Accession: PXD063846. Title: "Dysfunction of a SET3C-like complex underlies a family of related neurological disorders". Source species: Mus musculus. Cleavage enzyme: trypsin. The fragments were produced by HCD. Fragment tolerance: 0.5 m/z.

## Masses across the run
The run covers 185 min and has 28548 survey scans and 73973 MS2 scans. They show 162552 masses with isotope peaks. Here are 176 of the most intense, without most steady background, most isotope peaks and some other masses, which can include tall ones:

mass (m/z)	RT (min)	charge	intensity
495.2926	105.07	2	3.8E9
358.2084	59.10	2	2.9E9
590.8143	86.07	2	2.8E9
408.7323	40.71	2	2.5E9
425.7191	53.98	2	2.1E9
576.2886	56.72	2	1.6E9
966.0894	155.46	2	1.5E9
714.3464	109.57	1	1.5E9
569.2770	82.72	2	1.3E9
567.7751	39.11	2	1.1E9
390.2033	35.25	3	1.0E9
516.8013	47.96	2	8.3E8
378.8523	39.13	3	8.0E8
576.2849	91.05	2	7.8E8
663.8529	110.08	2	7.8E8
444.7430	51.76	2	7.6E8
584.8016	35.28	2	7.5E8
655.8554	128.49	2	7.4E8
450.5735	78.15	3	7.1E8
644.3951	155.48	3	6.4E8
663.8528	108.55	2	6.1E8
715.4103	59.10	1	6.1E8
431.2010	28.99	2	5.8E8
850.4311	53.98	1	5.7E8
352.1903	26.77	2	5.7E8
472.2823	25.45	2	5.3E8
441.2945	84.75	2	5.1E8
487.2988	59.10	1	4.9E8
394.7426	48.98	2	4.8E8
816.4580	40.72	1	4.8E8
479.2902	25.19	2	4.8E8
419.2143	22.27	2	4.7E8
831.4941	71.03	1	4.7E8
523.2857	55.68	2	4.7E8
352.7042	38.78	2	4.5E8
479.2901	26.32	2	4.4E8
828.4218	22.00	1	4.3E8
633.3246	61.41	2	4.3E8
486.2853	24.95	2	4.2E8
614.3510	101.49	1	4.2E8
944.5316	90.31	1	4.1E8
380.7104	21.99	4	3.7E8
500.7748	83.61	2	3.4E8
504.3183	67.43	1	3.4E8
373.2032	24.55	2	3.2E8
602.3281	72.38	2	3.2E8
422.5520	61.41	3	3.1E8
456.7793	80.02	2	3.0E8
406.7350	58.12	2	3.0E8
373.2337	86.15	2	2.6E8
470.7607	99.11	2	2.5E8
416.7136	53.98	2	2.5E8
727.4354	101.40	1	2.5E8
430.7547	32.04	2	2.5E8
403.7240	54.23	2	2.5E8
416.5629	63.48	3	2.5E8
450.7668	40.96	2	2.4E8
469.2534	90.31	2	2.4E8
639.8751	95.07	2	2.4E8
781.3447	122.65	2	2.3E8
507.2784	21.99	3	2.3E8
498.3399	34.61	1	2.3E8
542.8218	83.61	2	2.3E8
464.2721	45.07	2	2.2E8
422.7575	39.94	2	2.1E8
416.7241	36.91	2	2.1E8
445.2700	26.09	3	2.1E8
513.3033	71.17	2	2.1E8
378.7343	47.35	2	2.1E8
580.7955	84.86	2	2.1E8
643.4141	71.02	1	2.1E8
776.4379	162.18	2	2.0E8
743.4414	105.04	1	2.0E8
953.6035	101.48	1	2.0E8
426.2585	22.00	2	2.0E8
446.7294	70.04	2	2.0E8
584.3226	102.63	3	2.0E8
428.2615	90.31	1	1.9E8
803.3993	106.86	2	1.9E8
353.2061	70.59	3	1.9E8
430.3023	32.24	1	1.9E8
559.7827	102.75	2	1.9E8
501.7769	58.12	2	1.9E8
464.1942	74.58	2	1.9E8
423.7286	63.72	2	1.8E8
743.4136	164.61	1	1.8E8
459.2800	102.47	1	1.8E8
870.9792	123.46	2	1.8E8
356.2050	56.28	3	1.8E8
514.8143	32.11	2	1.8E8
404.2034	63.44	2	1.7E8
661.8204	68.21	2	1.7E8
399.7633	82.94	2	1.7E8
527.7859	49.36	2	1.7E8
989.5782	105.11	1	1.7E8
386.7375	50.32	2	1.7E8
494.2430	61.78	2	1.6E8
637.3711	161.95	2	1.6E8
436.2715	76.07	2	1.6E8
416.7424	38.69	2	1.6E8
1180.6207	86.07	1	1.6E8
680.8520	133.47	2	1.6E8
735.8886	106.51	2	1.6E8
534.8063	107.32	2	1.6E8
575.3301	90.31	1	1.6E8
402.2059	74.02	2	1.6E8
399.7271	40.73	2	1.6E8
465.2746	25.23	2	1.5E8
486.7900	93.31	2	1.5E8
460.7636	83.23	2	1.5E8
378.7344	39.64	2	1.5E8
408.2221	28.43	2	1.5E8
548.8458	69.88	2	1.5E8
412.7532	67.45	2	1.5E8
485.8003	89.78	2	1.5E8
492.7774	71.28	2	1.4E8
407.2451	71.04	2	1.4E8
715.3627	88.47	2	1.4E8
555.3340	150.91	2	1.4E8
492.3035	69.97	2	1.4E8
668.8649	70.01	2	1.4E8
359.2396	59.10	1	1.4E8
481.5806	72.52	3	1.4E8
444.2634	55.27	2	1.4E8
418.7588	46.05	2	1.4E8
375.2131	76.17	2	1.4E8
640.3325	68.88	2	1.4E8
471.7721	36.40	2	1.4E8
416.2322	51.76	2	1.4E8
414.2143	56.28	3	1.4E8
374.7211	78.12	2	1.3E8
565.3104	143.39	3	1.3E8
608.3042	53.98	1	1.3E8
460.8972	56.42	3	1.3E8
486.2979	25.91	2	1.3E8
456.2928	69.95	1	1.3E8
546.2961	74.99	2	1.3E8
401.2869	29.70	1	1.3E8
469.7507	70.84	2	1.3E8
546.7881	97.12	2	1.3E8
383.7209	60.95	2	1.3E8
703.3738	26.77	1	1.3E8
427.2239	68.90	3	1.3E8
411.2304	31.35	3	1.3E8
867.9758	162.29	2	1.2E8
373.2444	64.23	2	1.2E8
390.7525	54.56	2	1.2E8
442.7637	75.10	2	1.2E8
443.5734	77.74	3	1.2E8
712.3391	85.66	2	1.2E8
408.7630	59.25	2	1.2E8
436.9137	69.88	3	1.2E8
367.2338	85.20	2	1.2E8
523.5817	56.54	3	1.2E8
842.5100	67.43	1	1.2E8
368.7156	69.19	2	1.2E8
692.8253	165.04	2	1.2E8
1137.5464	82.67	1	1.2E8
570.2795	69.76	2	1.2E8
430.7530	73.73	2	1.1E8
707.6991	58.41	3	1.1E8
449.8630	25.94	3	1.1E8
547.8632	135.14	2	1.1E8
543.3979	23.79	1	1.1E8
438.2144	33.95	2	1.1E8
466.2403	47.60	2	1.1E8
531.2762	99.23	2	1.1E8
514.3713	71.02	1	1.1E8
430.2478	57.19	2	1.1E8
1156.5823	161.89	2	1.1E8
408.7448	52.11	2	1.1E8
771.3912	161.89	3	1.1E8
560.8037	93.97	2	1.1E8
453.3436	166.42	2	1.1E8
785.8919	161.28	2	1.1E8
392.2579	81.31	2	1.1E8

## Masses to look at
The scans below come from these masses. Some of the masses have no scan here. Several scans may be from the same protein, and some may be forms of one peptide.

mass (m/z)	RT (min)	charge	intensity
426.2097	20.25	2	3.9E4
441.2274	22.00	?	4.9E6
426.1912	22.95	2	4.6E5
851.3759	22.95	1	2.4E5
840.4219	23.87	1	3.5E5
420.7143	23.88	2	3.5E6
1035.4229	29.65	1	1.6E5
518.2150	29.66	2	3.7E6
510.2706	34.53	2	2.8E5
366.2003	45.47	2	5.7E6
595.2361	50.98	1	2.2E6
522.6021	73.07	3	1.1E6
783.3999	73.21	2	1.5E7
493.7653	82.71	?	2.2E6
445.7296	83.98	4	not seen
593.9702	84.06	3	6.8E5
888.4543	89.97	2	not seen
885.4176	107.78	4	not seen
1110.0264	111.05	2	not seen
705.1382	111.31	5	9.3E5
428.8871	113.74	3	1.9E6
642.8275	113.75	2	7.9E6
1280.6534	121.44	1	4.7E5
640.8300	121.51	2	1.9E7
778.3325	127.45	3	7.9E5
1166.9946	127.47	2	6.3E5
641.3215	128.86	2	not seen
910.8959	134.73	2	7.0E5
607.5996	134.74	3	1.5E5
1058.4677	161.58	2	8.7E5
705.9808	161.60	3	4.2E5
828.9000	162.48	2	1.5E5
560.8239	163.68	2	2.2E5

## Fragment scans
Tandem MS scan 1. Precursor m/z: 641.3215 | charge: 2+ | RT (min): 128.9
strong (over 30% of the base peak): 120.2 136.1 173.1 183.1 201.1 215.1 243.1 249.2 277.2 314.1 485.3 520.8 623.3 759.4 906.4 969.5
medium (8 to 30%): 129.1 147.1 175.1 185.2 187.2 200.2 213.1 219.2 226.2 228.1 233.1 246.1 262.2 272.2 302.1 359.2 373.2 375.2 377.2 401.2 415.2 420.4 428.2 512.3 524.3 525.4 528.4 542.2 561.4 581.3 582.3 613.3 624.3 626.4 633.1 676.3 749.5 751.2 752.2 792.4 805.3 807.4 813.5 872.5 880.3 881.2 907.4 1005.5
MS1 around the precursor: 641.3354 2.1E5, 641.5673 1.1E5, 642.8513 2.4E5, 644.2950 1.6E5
Peaks accounted for: 249.2 (a2+); 277.2 (b2+); 906.4 (y7+); 129.1 (y1-H2O+); 147.1 (y1+); 377.2 (y3+); 262.2 (y2+); 805.3 (y6+); 1005.5 (y8+); 792.4 (b6+); 907.4 (y7+ isotope); 676.3 (y5+); 359.2 (y3-H2O+ or b3-NH3+)
Peptide: YLVTEWLN[+0.9840]DK
Chance of being right: 0.98

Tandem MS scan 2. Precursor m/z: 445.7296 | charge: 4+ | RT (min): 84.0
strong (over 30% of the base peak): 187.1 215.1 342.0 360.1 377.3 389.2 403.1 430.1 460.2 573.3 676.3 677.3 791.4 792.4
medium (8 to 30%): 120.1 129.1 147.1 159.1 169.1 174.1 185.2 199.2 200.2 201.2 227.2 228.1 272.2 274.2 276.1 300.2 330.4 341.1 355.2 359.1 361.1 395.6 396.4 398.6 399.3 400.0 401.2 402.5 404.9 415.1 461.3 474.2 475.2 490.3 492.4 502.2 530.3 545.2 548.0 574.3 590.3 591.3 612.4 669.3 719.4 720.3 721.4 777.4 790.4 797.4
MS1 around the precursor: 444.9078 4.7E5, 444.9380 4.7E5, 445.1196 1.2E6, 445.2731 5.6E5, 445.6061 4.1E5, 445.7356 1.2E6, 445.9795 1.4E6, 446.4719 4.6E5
Peaks accounted for: 389.2 (b3+); 573.3 (b5+); 790.4 (y8+); 719.4 (y7+); 395.6 (y8++); 147.1 (y1+); 502.2 (b4+); 474.2 (y4-H2O+ or a4+); 492.4 (y4+); 355.2 (y3+); 274.2 (b2+); 720.3 (y7+ isotope); 548.0 (y10++); 574.3 (b5+ isotope)
Peptide: IC[+57.0215]DIAINW[+3.9949]AGGLHHAK
Chance of being right: 0.90

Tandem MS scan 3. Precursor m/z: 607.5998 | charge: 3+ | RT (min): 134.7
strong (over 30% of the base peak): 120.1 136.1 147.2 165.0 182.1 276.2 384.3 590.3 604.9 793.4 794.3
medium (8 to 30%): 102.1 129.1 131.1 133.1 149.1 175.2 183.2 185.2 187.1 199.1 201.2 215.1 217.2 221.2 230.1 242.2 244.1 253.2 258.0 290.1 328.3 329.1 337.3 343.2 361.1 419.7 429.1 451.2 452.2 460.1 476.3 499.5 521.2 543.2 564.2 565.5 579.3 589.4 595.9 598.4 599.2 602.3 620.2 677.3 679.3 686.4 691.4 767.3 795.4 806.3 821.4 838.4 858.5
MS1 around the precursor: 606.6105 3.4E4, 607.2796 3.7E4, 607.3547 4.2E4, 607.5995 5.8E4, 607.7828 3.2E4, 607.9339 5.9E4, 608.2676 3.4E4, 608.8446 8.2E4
Peaks accounted for: 182.1 (y1+); 120.1 (immonium F); 384.3 (b7++); 136.1 (immonium Y); 604.9 (b11++); 276.2 (b2+); 838.4 (b8+); 253.2 (y2+); 419.7 (b8++); 476.3 (b9++)
Peptide: FQSSAVM[+15.9949]ALQEAC[+57.0215]EAY
Chance of being right: 0.90

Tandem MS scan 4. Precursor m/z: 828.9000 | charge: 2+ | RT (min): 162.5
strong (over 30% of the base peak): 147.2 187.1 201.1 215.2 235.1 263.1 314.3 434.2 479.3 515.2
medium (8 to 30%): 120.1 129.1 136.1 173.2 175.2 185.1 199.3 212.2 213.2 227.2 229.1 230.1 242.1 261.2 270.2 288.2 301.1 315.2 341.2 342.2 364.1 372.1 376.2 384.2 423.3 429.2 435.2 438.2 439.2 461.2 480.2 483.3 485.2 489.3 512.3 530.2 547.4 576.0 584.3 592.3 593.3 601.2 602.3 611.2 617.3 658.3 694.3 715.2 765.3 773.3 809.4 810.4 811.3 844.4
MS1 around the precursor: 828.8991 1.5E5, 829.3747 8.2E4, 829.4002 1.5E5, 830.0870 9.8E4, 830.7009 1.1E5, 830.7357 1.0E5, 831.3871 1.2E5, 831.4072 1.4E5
Peaks accounted for: 434.2 (y3+); 479.3 (b4+); 235.1 (a2+); 147.2 (y1+); 263.1 (b2+); 547.4 (y4+); 120.1 (immonium F); 435.2 (y3+ isotope); 129.1 (y1-H2O+); 461.2 (b4-H2O+); 809.4 (y6+); 592.3 (b5+); 480.2 (b4+ isotope); 694.3 (y5+); 364.1 (b3+)
Peptide: DFTDIQQDFLPW[+3.9949]K
Chance of being right: 0.85

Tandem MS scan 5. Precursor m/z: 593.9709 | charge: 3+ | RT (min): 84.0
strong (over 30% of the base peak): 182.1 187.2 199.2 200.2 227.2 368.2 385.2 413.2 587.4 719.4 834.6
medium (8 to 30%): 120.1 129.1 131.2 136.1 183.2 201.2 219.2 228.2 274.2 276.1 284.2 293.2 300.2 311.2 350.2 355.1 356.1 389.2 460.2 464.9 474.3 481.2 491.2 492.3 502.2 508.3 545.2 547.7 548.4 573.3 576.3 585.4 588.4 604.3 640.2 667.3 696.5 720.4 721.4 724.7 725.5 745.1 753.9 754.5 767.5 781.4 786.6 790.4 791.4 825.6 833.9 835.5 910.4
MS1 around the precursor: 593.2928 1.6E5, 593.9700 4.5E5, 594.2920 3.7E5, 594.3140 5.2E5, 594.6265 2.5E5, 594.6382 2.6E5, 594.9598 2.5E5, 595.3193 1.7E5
The same neutral mass as scan 2, in a different charge state and at about the same time. Shared peaks include scan 2's b3+, b4+, b5+, y3+, y4+, y7+, y8+ and y10++.
Peaks accounted for: 719.4 (y7+); 640.2 (y12++); 573.3 (b5+); 389.2 (b3+); 790.4 (y8+); 355.1 (y3+); 833.9 (y15++); 129.1 (y1-H2O+); 274.2 (b2+); 753.9 (y14++); 720.4 (y7+ isotope); 491.2 (y9++); 492.3 (y4+); 696.5 (y13++); 547.7 (y10++); 604.3 (y11++); 502.2 (b4+); 791.4 (y8+ isotope)
Peptide: IC[+57.0215]DIAINW[+3.9949]AGGLHHAK
Chance of being right: 0.90

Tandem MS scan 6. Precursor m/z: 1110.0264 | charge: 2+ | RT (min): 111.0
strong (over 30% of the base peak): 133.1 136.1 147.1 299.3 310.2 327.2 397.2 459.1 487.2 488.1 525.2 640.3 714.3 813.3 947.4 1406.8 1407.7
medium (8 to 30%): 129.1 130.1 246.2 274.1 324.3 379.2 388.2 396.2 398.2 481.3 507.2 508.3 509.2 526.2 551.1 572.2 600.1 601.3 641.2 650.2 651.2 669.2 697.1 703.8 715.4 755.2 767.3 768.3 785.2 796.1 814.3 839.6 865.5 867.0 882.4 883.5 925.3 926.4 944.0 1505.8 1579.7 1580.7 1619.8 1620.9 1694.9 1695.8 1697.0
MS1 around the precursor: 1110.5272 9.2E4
Peaks accounted for: 487.2 (b3+); 310.2 (y2+); 947.4 (y16++); 397.2 (y3+); 299.3 (a2+); 813.3 (b6+); 327.2 (b2+); 147.1 (y1+); 640.3 (y5+); 525.2 (y4+); 714.3 (b5+); 488.1 (b3+ isotope); 1406.8 (y12+); 459.1 (a3+); 925.3 (y8+); 508.3 (y4-NH3+); 130.1 (y1-NH3+); 814.3 (b6+ isotope); 882.4 (a7+); 867.0 (y15++); 507.2 (y4-H2O+); 926.4 (y8+ isotope); 641.2 (y5+ isotope); 129.1 (y1-H2O+); 755.2 (y6+); 697.1 (b5-NH3+); 600.1 (b4+); 1694.9 (b14+); 1619.8 (y14+); 703.8 (y12++); 1505.8 (y13+); 715.4 (b5+ isotope); 1579.7 (b13+); 398.2 (y3+ isotope); 379.2 (y3-H2O+); 572.2 (a4+)
Peptide: YYC[+57.0215]LNVPLRDGIDDQSYK
Chance of being right: 0.99

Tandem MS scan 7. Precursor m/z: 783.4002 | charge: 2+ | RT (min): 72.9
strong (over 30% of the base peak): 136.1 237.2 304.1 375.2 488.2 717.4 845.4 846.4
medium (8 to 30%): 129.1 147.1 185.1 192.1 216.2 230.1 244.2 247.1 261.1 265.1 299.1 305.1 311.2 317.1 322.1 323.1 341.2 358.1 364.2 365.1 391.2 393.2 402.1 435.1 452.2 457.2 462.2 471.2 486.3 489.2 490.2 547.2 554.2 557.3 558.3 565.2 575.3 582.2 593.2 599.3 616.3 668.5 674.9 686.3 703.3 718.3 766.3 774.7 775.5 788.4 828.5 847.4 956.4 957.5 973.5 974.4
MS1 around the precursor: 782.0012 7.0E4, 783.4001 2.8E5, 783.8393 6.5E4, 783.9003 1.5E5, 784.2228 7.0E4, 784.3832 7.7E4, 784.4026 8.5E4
Peaks accounted for: 845.4 (y8+); 237.2 (a2+); 717.4 (y6+); 375.2 (y3+); 488.2 (y4+); 304.1 (b3-H2O+); 265.1 (b2+); 322.1 (b3+); 956.4 (y9-NH3+); 973.5 (y9+); 393.2 (b4+); 365.1 (a4+); 147.1 (y1+); 616.3 (y5+); 129.1 (y1-H2O+); 565.2 (a6+); 788.4 (y7+); 774.7 (precursor-H2O++); 247.1 (b2-H2O+); 489.2 (y4+ isotope); 957.5 (y9-NH3+ isotope); 261.1 (y2+); 703.3 (b7-H2O+); 599.3 (y5-NH3+); 718.3 (y6+ isotope); 575.3 (b6-H2O+); 593.2 (b6+); 452.2 (a5+); 462.2 (b5-H2O+)
Peptide: YTGASLQGATQLNNK
Chance of being right: 0.99

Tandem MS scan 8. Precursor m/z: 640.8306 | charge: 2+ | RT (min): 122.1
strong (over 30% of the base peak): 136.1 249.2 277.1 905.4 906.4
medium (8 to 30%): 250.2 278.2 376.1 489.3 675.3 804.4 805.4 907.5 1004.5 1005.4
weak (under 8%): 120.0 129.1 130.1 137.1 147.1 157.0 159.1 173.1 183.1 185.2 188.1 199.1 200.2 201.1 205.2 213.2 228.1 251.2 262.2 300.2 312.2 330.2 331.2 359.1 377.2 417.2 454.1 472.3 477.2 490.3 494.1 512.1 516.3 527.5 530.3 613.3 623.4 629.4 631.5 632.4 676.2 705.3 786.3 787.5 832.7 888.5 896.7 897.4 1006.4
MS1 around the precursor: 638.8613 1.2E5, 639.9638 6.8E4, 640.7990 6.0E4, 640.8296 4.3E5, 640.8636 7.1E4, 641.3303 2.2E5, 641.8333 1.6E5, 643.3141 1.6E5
Compared with scan 1, the neutral mass is about 0.98 Da lighter. Shared peaks include scan 1's b2+, y1+ and y2+.
Peaks accounted for: 249.2 (a2+); 277.1 (b2+); 905.4 (y7+); 906.4 (y7+ isotope); 376.1 (y3+ or b3+); 675.3 (y5+); 1004.5 (y8+); 489.3 (y4+); 804.4 (y6+); 1005.4 (y8+ isotope); 805.4 (y6+ isotope); 129.1 (y1-H2O+); 676.2 (y5+ isotope); 147.1 (y1+); 159.1 (immonium W); 490.3 (y4+ isotope); 262.2 (y2+); 477.2 (b4+); 786.3 (y6-H2O+); 472.3 (y4-NH3+)
Peptide: YLVTEWLNDK
Chance of being right: 0.99

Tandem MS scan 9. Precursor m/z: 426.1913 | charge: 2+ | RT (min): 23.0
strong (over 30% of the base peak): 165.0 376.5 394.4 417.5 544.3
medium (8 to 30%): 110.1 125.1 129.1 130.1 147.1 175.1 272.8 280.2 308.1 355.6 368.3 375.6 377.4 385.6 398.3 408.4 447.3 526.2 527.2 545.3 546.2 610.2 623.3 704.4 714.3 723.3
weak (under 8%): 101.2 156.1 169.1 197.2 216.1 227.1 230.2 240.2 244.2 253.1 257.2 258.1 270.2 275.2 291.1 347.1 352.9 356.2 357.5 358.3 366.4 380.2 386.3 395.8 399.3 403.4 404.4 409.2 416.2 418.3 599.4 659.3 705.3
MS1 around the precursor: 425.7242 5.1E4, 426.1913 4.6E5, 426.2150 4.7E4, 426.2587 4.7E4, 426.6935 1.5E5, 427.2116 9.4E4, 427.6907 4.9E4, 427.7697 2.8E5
Peaks accounted for: 544.3 (y5+); 417.5 (precursor-H2O++); 376.5 (y3+); 545.3 (y5+ isotope); 129.1 (y1-H2O+); 308.1 (b2+); 272.8 (y5++); 147.1 (y1+); 280.2 (a2+); 527.2 (y5-NH3+); 526.2 (y5-H2O+); 447.3 (y4+); 704.4 (y6+); 275.2 (y2+); 258.1 (y2-NH3+); 257.2 (y2-H2O+)
Peptide: M[+15.9949]C[+57.0215]PATQK
Chance of being right: 0.99

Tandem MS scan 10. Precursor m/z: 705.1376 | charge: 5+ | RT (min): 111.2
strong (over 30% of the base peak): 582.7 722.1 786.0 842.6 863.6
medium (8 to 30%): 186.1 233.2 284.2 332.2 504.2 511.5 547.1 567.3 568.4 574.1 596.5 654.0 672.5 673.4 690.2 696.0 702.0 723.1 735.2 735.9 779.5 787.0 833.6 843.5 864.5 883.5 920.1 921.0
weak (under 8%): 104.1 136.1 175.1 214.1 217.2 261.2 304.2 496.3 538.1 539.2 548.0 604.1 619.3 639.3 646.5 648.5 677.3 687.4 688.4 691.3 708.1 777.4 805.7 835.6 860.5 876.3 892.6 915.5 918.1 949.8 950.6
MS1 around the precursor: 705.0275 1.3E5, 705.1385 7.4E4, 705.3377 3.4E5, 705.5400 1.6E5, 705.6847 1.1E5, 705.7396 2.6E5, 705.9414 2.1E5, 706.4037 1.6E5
Peaks accounted for: 786.0 (y13++); 863.6 (b16++); 722.1 (b13++); 842.6 (y14++); 920.1 (b17++); 672.5 (b12++); 735.2 (y12++); 654.0 (y11++); 504.2 (y4+); 567.3 (b5+); 596.5 (y10++); 690.2 (y6+); 284.2 (b5++); 136.1 (immonium Y); 496.3 (b4+); 175.1 (y1+); 619.3 (y5+); 304.2 (y2+)
Peptide: MLNHAPSVQIHDVPADLLTYDRTDEADAEER
Chance of being right: 0.99

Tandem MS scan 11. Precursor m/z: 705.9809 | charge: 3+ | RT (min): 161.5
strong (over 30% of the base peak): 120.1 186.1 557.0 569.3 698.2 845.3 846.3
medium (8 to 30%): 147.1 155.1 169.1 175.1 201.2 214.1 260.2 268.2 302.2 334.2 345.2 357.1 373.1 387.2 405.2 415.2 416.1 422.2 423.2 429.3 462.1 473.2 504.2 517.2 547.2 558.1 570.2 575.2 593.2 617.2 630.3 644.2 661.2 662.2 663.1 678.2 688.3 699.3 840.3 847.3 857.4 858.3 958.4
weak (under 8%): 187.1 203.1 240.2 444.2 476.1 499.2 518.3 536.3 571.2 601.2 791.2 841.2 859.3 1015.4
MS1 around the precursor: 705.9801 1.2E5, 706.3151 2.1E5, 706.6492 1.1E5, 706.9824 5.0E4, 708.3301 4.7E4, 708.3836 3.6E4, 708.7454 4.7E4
Peaks accounted for: 557.0 (y9++); 120.1 (immonium F); 845.3 (y6+); 569.3 (y4+); 698.2 (y5+); 186.1 (a2+); 846.3 (y6+ isotope); 661.2 (b6+); 630.3 (y10++); 857.4 (b8+); 214.1 (b2+); 699.3 (y5+ isotope); 422.2 (y3+); 840.3 (b8-NH3+); 644.2 (b6-NH3+); 662.2 (b6+ isotope); 958.4 (y7+); 473.2 (a5+); 175.1 (y1+); 858.3 (b8+ isotope); 1015.4 (y8+); 841.2 (b8-NH3+ isotope)
Peptide: NVGDDC[+57.0215]PVFPGLFEFC[+57.0215]SR
Chance of being right: 0.99

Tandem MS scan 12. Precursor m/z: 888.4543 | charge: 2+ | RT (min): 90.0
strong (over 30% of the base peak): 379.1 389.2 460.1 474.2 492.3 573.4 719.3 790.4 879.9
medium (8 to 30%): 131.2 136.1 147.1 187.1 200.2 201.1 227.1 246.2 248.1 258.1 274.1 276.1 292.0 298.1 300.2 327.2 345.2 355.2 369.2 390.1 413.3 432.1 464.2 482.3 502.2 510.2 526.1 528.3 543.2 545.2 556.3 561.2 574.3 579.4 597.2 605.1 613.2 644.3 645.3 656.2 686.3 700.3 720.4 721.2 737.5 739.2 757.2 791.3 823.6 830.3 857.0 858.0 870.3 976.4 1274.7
Against scan 2, the neutral mass is about 4.00 Da lighter. Recurring here: scan 2's b3+, b4+, b5+, y1+, y3+, y4+, y7+ and y8+.
Peaks accounted for: 389.2 (b3+); 573.4 (b5+); 879.9 (precursor-H2O++); 474.2 (y4-H2O+ or a4+); 492.3 (y4+); 719.3 (y7+); 790.4 (y8+); 274.1 (b2+); 502.2 (b4+); 355.2 (y3+); 545.2 (a5+); 976.4 (y9+); 246.2 (a2+); 791.3 (y8+ isotope); 1274.7 (y12+); 720.4 (y7+ isotope); 200.2 (y2-H2O+); 686.3 (b6+); 574.3 (b5+ isotope); 390.1 (b3+ isotope); 147.1 (y1+); 644.3 (y6-H2O+)
Peptide: IC[+57.0215]DIAINWAGGLHHAK
Chance of being right: 0.99

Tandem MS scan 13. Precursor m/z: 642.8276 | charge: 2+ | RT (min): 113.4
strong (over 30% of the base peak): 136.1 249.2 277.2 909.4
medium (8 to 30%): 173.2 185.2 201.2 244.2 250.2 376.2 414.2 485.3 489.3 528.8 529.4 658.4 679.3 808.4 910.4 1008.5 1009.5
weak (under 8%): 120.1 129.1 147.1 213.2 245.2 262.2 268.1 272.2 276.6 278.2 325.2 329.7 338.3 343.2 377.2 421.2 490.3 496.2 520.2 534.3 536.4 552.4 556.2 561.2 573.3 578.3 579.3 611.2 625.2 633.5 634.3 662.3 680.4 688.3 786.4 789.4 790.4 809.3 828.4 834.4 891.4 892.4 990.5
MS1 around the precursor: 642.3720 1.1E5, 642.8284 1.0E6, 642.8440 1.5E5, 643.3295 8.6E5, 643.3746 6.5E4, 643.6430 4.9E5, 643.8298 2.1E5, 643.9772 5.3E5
Compared with scan 8, the neutral mass is about 3.99 Da heavier. Recurring here: that scan's b2+, y1+, y2+ and y4+. Moved by the same mass: that scan's y5+ to 679.3, y6+ to 808.4, y7+ to 909.4, y8+ to 1008.5.
Peaks accounted for: 249.2 (a2+); 277.2 (b2+); 909.4 (y7+); 910.4 (y7+ isotope); 1008.5 (y8+); 808.4 (y6+); 376.2 (b3+ or y3+); 679.3 (y5+); 489.3 (y4+); 1009.5 (y8+ isotope); 809.3 (y6+ isotope); 578.3 (a5+); 680.4 (y5+ isotope); 662.3 (y5-NH3+); 129.1 (y1-H2O+); 262.2 (y2+); 147.1 (y1+); 490.3 (y4+ isotope); 990.5 (y8-H2O+)
Peptide: YLVTEW[+3.9949]LNDK
Chance of being right: 0.90

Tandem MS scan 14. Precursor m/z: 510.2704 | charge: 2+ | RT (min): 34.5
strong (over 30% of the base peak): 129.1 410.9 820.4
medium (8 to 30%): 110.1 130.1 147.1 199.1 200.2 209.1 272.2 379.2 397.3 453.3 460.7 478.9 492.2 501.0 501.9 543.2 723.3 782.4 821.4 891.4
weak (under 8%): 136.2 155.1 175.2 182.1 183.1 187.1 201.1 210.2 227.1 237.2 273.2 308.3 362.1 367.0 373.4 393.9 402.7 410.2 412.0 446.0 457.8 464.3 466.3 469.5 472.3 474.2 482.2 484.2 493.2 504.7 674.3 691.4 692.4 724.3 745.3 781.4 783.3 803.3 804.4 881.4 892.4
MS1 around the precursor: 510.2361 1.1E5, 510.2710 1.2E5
Peaks accounted for: 410.9 (y7++); 820.4 (y7+); 129.1 (y1-H2O+); 821.4 (y7+ isotope); 723.3 (y6+); 891.4 (y8+); 200.2 (b2+); 147.1 (y1+); 892.4 (y8+ isotope); 182.1 (b2-H2O+); 803.3 (y7-NH3+); 136.2 (immonium Y); 362.1 (y6++)
Peptide: KAPPNYAMK
Chance of being right: 0.80

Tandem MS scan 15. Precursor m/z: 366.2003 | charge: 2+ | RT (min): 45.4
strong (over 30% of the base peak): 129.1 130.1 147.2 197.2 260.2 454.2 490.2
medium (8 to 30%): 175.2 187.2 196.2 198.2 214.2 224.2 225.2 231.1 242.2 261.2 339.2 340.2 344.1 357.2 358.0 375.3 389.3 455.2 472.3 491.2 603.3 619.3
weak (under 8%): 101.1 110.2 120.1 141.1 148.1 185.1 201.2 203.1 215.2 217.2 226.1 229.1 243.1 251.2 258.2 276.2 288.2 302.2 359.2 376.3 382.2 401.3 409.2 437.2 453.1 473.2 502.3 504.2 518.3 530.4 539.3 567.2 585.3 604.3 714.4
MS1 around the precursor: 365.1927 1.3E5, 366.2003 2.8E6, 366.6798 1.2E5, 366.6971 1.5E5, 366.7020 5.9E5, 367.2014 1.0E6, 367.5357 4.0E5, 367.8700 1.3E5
Peaks accounted for: 260.2 (y2+); 454.2 (b5-H2O+); 147.2 (y1+); 129.1 (y1-H2O+); 357.2 (precursor-H2O++); 455.2 (b5-H2O+ isotope); 242.2 (y2-H2O+); 231.1 (b2+); 472.3 (b5+); 203.1 (a2+); 567.2 (b6-H2O+); 302.2 (b3+); 585.3 (b6+); 359.2 (y3+)
Peptide: DDAAVLK
Chance of being right: 0.40
Alternatives: ETGSPLK (0.30)

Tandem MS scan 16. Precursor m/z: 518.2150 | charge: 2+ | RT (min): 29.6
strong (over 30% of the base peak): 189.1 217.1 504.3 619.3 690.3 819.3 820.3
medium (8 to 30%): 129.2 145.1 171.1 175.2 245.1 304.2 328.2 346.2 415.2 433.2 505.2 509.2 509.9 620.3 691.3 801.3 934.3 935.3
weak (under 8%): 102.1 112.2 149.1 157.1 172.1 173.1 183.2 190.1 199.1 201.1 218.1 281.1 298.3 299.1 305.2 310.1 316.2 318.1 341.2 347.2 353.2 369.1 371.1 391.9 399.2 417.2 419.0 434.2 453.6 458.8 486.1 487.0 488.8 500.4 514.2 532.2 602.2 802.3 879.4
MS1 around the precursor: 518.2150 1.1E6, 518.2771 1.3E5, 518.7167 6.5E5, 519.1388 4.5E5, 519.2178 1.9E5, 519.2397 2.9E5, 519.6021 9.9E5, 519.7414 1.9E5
Relative to scan 10, this peptide measures about 2486.24 Da lighter. The peaks in common include scan 10's y1+, y2+, y4+, y5+ and y6+.
Peaks accounted for: 819.3 (y7+); 690.3 (y6+); 217.1 (b2+); 619.3 (y5+); 504.3 (y4+); 820.3 (y7+ isotope); 189.1 (a2+); 691.3 (y6+ isotope); 346.2 (b3+); 934.3 (y8+); 304.2 (y2+); 620.3 (y5+ isotope); 433.2 (y3+); 801.3 (y7-H2O+); 509.2 (precursor-H2O++); 175.2 (y1+); 328.2 (b3-H2O+); 505.2 (y4+ isotope); 935.3 (y8+ isotope); 415.2 (y3-H2O+); 417.2 (b4+); 199.1 (b2-H2O+); 434.2 (y3+ isotope); 399.2 (b4-H2O+); 310.1 (y5++); 157.1 (y1-H2O+); 602.2 (y5-NH3+); 318.1 (a3+); 514.2 (b5-H2O+); 532.2 (b5+)
Peptide: TDEADAEER
Chance of being right: 0.99

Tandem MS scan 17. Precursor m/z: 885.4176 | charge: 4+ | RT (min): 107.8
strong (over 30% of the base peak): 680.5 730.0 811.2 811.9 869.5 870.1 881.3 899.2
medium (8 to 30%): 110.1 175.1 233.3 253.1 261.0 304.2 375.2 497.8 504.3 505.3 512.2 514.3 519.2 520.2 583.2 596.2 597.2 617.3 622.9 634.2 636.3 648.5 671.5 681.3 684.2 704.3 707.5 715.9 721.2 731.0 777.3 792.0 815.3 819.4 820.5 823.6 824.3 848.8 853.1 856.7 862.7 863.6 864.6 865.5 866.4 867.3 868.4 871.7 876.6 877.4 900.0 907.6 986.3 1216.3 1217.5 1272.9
Peaks accounted for: 680.5 (b12++); 811.2 (y21+++); 730.0 (b13++); 899.2 (y15++); 583.2 (b5+); 110.1 (immonium H); 304.2 (y2+); 497.8 (b9++); 504.3 (y4+); 866.4 (b8+); 622.9 (b11++); 1216.3 (y21++); 871.7 (b16++); 819.4 (y7+); 175.1 (y1+); 375.2 (b3+); 1272.9 (y22++); 512.2 (b4+); 261.0 (b2+); 505.3 (y4+ isotope); 820.5 (y7+ isotope)
Peptide: M[+15.9949]LNHAPSVQIHDVPADLLTYDRTDEADAEER selected as M+1
Chance of being right: 0.75

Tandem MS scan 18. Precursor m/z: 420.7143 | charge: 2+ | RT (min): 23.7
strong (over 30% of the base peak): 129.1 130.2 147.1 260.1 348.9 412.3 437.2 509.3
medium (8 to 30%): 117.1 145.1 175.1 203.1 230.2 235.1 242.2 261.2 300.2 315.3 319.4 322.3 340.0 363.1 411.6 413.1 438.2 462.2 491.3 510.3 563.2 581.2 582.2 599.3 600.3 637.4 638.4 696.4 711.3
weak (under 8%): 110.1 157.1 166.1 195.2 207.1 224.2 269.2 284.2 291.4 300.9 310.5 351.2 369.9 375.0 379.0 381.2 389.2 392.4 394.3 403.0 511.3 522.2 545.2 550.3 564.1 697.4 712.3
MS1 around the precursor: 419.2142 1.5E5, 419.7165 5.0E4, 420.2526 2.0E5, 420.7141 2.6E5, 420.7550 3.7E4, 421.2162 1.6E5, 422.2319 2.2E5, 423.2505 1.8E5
Peaks accounted for: 129.1 (y1-H2O+); 260.1 (y2+); 348.9 (y6++); 147.1 (y1+); 696.4 (y6+); 599.3 (y5+); 411.6 (precursor-H2O++); 563.2 (b6-H2O+); 581.2 (b6+); 462.2 (y4+); 300.2 (y5++); 117.1 (a2+); 582.2 (b6+ isotope); 600.3 (y5+ isotope); 242.2 (b3+ or y2-H2O+); 145.1 (b2+); 697.4 (y6+ isotope); 564.1 (b6-H2O+ isotope); 379.0 (b4+); 392.4 (y7++); 110.1 (immonium H); 351.2 (a4+); 224.2 (b3-H2O+)
Peptide: GSPHSDLK
Chance of being right: 0.99

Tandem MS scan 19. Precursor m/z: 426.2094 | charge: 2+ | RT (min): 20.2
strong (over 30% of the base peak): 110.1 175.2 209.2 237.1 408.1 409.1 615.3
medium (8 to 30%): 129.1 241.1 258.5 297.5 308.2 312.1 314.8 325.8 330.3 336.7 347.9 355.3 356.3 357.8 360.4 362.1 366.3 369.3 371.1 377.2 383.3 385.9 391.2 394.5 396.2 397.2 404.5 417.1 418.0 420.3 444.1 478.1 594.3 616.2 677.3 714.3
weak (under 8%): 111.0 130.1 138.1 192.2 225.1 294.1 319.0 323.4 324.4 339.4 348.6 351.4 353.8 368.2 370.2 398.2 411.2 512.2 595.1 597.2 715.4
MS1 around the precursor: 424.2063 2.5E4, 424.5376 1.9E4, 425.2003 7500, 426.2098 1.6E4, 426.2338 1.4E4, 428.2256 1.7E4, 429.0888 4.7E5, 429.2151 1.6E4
Peaks accounted for: 615.3 (y5+); 209.2 (a2+); 237.1 (b2+); 175.2 (y1+); 308.2 (y5++); 714.3 (y6+); 417.1 (precursor-H2O++); 478.1 (y4+); 616.2 (y5+ isotope); 357.8 (y6++); 391.2 (y3+); 677.3 (b6+); 597.2 (y5-H2O+); 715.4 (y6+ isotope)
Peptide: HVHSSER
Chance of being right: 0.98

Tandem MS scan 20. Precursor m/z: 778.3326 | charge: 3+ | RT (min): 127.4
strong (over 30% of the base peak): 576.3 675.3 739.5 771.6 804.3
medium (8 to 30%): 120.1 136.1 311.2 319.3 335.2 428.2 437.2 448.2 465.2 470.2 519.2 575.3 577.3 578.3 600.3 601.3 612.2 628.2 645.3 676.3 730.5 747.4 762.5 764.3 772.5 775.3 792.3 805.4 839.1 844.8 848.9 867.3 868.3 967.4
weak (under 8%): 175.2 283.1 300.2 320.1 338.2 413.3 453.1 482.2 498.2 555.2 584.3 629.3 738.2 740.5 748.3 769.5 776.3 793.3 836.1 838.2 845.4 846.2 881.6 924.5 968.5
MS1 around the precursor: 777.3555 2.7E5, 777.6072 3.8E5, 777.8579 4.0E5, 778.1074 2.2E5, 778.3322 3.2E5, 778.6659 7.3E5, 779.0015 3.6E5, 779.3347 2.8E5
Peaks accounted for: 771.6 (y15++); 576.3 (y6+); 675.3 (y7+); 804.3 (y8+); 577.3 (y6+ isotope); 120.1 (immonium F); 136.1 (immonium Y); 335.2 (b3+); 319.3 (y3+); 676.3 (y7+ isotope); 519.2 (y5+); 792.3 (b6+); 805.4 (y8+ isotope); 448.2 (y4+); 775.3 (b6-NH3+); 844.8 (y16++); 645.3 (b5+); 967.4 (y9+); 470.2 (a4+); 628.2 (b5-NH3+); 175.2 (y1+); 793.3 (b6+ isotope); 776.3 (b6-NH3+ isotope); 338.2 (y7++); 498.2 (b4+); 968.5 (y9+ isotope)
Peptide: YGNYFFPGTGDM[+15.9949]YEVGAESGR
Chance of being right: 0.98

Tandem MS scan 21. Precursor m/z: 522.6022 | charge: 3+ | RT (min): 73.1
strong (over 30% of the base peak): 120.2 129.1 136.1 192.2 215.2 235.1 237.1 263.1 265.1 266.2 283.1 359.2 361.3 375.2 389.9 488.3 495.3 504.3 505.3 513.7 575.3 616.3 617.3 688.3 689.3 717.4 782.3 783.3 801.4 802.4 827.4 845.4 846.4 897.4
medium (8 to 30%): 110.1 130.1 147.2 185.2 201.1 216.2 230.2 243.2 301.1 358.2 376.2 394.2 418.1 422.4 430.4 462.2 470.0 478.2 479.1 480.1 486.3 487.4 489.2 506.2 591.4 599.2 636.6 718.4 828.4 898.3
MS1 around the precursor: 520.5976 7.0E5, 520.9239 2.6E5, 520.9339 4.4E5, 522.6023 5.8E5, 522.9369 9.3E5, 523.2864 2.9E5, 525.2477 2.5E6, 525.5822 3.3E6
The same neutral mass as scan 7, in a different charge state and at about the same time. The peaks in common include that scan's b2+, y1+, y3+, y4+, y5+, y6+ and y8+.
Peaks accounted for: 845.4 (y8+); 136.1 (immonium Y); 717.4 (y6+); 488.3 (y4+); 237.1 (a2+); 129.1 (y1-H2O+); 846.4 (y8+ isotope); 265.1 (b2+); 375.2 (y3+); 616.3 (y5+); 361.3 (b7++); 389.9 (b8++); 575.3 (b6-H2O+); 462.2 (b5-H2O+); 718.4 (y6+ isotope); 147.2 (y1+); 243.2 (y2-H2O+); 489.2 (y4+ isotope); 480.1 (b5+); 487.4 (y9++); 358.2 (y3-NH3+)
Peptide: YTGASLQGATQLNNK
Chance of being right: 0.99

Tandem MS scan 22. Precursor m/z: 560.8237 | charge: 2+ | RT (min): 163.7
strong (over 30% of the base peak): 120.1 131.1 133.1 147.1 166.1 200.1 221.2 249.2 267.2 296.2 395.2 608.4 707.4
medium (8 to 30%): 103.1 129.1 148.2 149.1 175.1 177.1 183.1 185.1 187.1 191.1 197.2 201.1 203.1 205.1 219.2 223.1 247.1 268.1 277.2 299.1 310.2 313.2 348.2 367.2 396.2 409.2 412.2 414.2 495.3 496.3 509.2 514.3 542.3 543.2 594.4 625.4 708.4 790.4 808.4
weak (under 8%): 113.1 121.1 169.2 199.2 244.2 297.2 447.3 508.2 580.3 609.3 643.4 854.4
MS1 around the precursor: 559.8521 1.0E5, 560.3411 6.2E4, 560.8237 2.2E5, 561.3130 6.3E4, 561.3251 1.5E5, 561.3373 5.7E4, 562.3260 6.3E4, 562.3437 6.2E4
Peaks accounted for: 200.1 (b2+); 267.2 (y2+); 120.1 (immonium F); 166.1 (y1+); 296.2 (b3-NH3+); 608.4 (b6+); 707.4 (b7+); 495.3 (y4-H2O+); 313.2 (b3+); 183.1 (b2-NH3+); 594.4 (y5-H2O+); 509.2 (b5+); 414.2 (y3+); 708.4 (b7+ isotope); 808.4 (y7+); 609.3 (b6+ isotope); 854.4 (b8+)
Peptide: AQLPVVVFTF
Chance of being right: 0.99

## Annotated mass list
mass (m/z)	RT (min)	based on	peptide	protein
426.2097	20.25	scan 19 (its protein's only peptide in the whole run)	HVHSSER	Gzf1 (rests on one peptide)
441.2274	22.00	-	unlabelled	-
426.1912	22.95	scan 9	M[+15.9949]C[+57.0215]PATQK	-
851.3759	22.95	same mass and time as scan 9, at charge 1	M[+15.9949]C[+57.0215]PATQK	-
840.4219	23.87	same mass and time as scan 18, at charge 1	GSPHSDLK	-
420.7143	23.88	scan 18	GSPHSDLK	-
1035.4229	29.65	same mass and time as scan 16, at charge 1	TDEADAEER	Hdac3
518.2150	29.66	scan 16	TDEADAEER	Hdac3
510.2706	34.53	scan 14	KAPPNYAMK (uncertain)	Rtf1, if the peptide is right
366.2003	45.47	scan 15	DDAAVLK (only a guess)	-
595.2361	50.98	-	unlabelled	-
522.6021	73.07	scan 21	YTGASLQGATQLNNK	Hdac3
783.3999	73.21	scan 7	YTGASLQGATQLNNK	Hdac3
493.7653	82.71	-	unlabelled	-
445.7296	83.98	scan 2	IC[+57.0215]DIAINW[+3.9949]AGGLHHAK	Hdac3
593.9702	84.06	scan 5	IC[+57.0215]DIAINW[+3.9949]AGGLHHAK	Hdac3
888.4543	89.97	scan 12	IC[+57.0215]DIAINWAGGLHHAK	Hdac3
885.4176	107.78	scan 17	M[+15.9949]LNHAPSVQIHDVPADLLTYDRTDEADAEER selected as M+1 (uncertain)	Hdac3, if the peptide is right
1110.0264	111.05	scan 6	YYC[+57.0215]LNVPLRDGIDDQSYK	Hdac3
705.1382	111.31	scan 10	MLNHAPSVQIHDVPADLLTYDRTDEADAEER	Hdac3
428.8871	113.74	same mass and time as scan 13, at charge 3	YLVTEW[+3.9949]LNDK	-
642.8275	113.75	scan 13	YLVTEW[+3.9949]LNDK	-
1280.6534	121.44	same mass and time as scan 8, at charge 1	YLVTEWLNDK	-
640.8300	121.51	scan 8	YLVTEWLNDK	-
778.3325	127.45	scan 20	YGNYFFPGTGDM[+15.9949]YEVGAESGR	Hdac3
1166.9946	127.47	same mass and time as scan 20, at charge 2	YGNYFFPGTGDM[+15.9949]YEVGAESGR	Hdac3
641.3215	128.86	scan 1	YLVTEWLN[+0.9840]DK	-
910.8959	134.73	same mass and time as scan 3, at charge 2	FQSSAVM[+15.9949]ALQEAC[+57.0215]EAY	H3c1
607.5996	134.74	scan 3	FQSSAVM[+15.9949]ALQEAC[+57.0215]EAY	H3c1
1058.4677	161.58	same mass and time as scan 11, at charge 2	NVGDDC[+57.0215]PVFPGLFEFC[+57.0215]SR	Hdac3
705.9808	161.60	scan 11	NVGDDC[+57.0215]PVFPGLFEFC[+57.0215]SR	Hdac3
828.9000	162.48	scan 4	DFTDIQQDFLPW[+3.9949]K	Mta1
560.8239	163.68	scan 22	AQLPVVVFTF	-

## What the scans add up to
- Scans 2, 5, 6, 7, 10, 11, 12, 16, 20 and 21: 7 peptides of Histone deacetylase 3 (Hdac3, O88895). These scans cover residues 89-137, 195-233 and 368-398 of its 428 residues. Scan 17 may belong here too.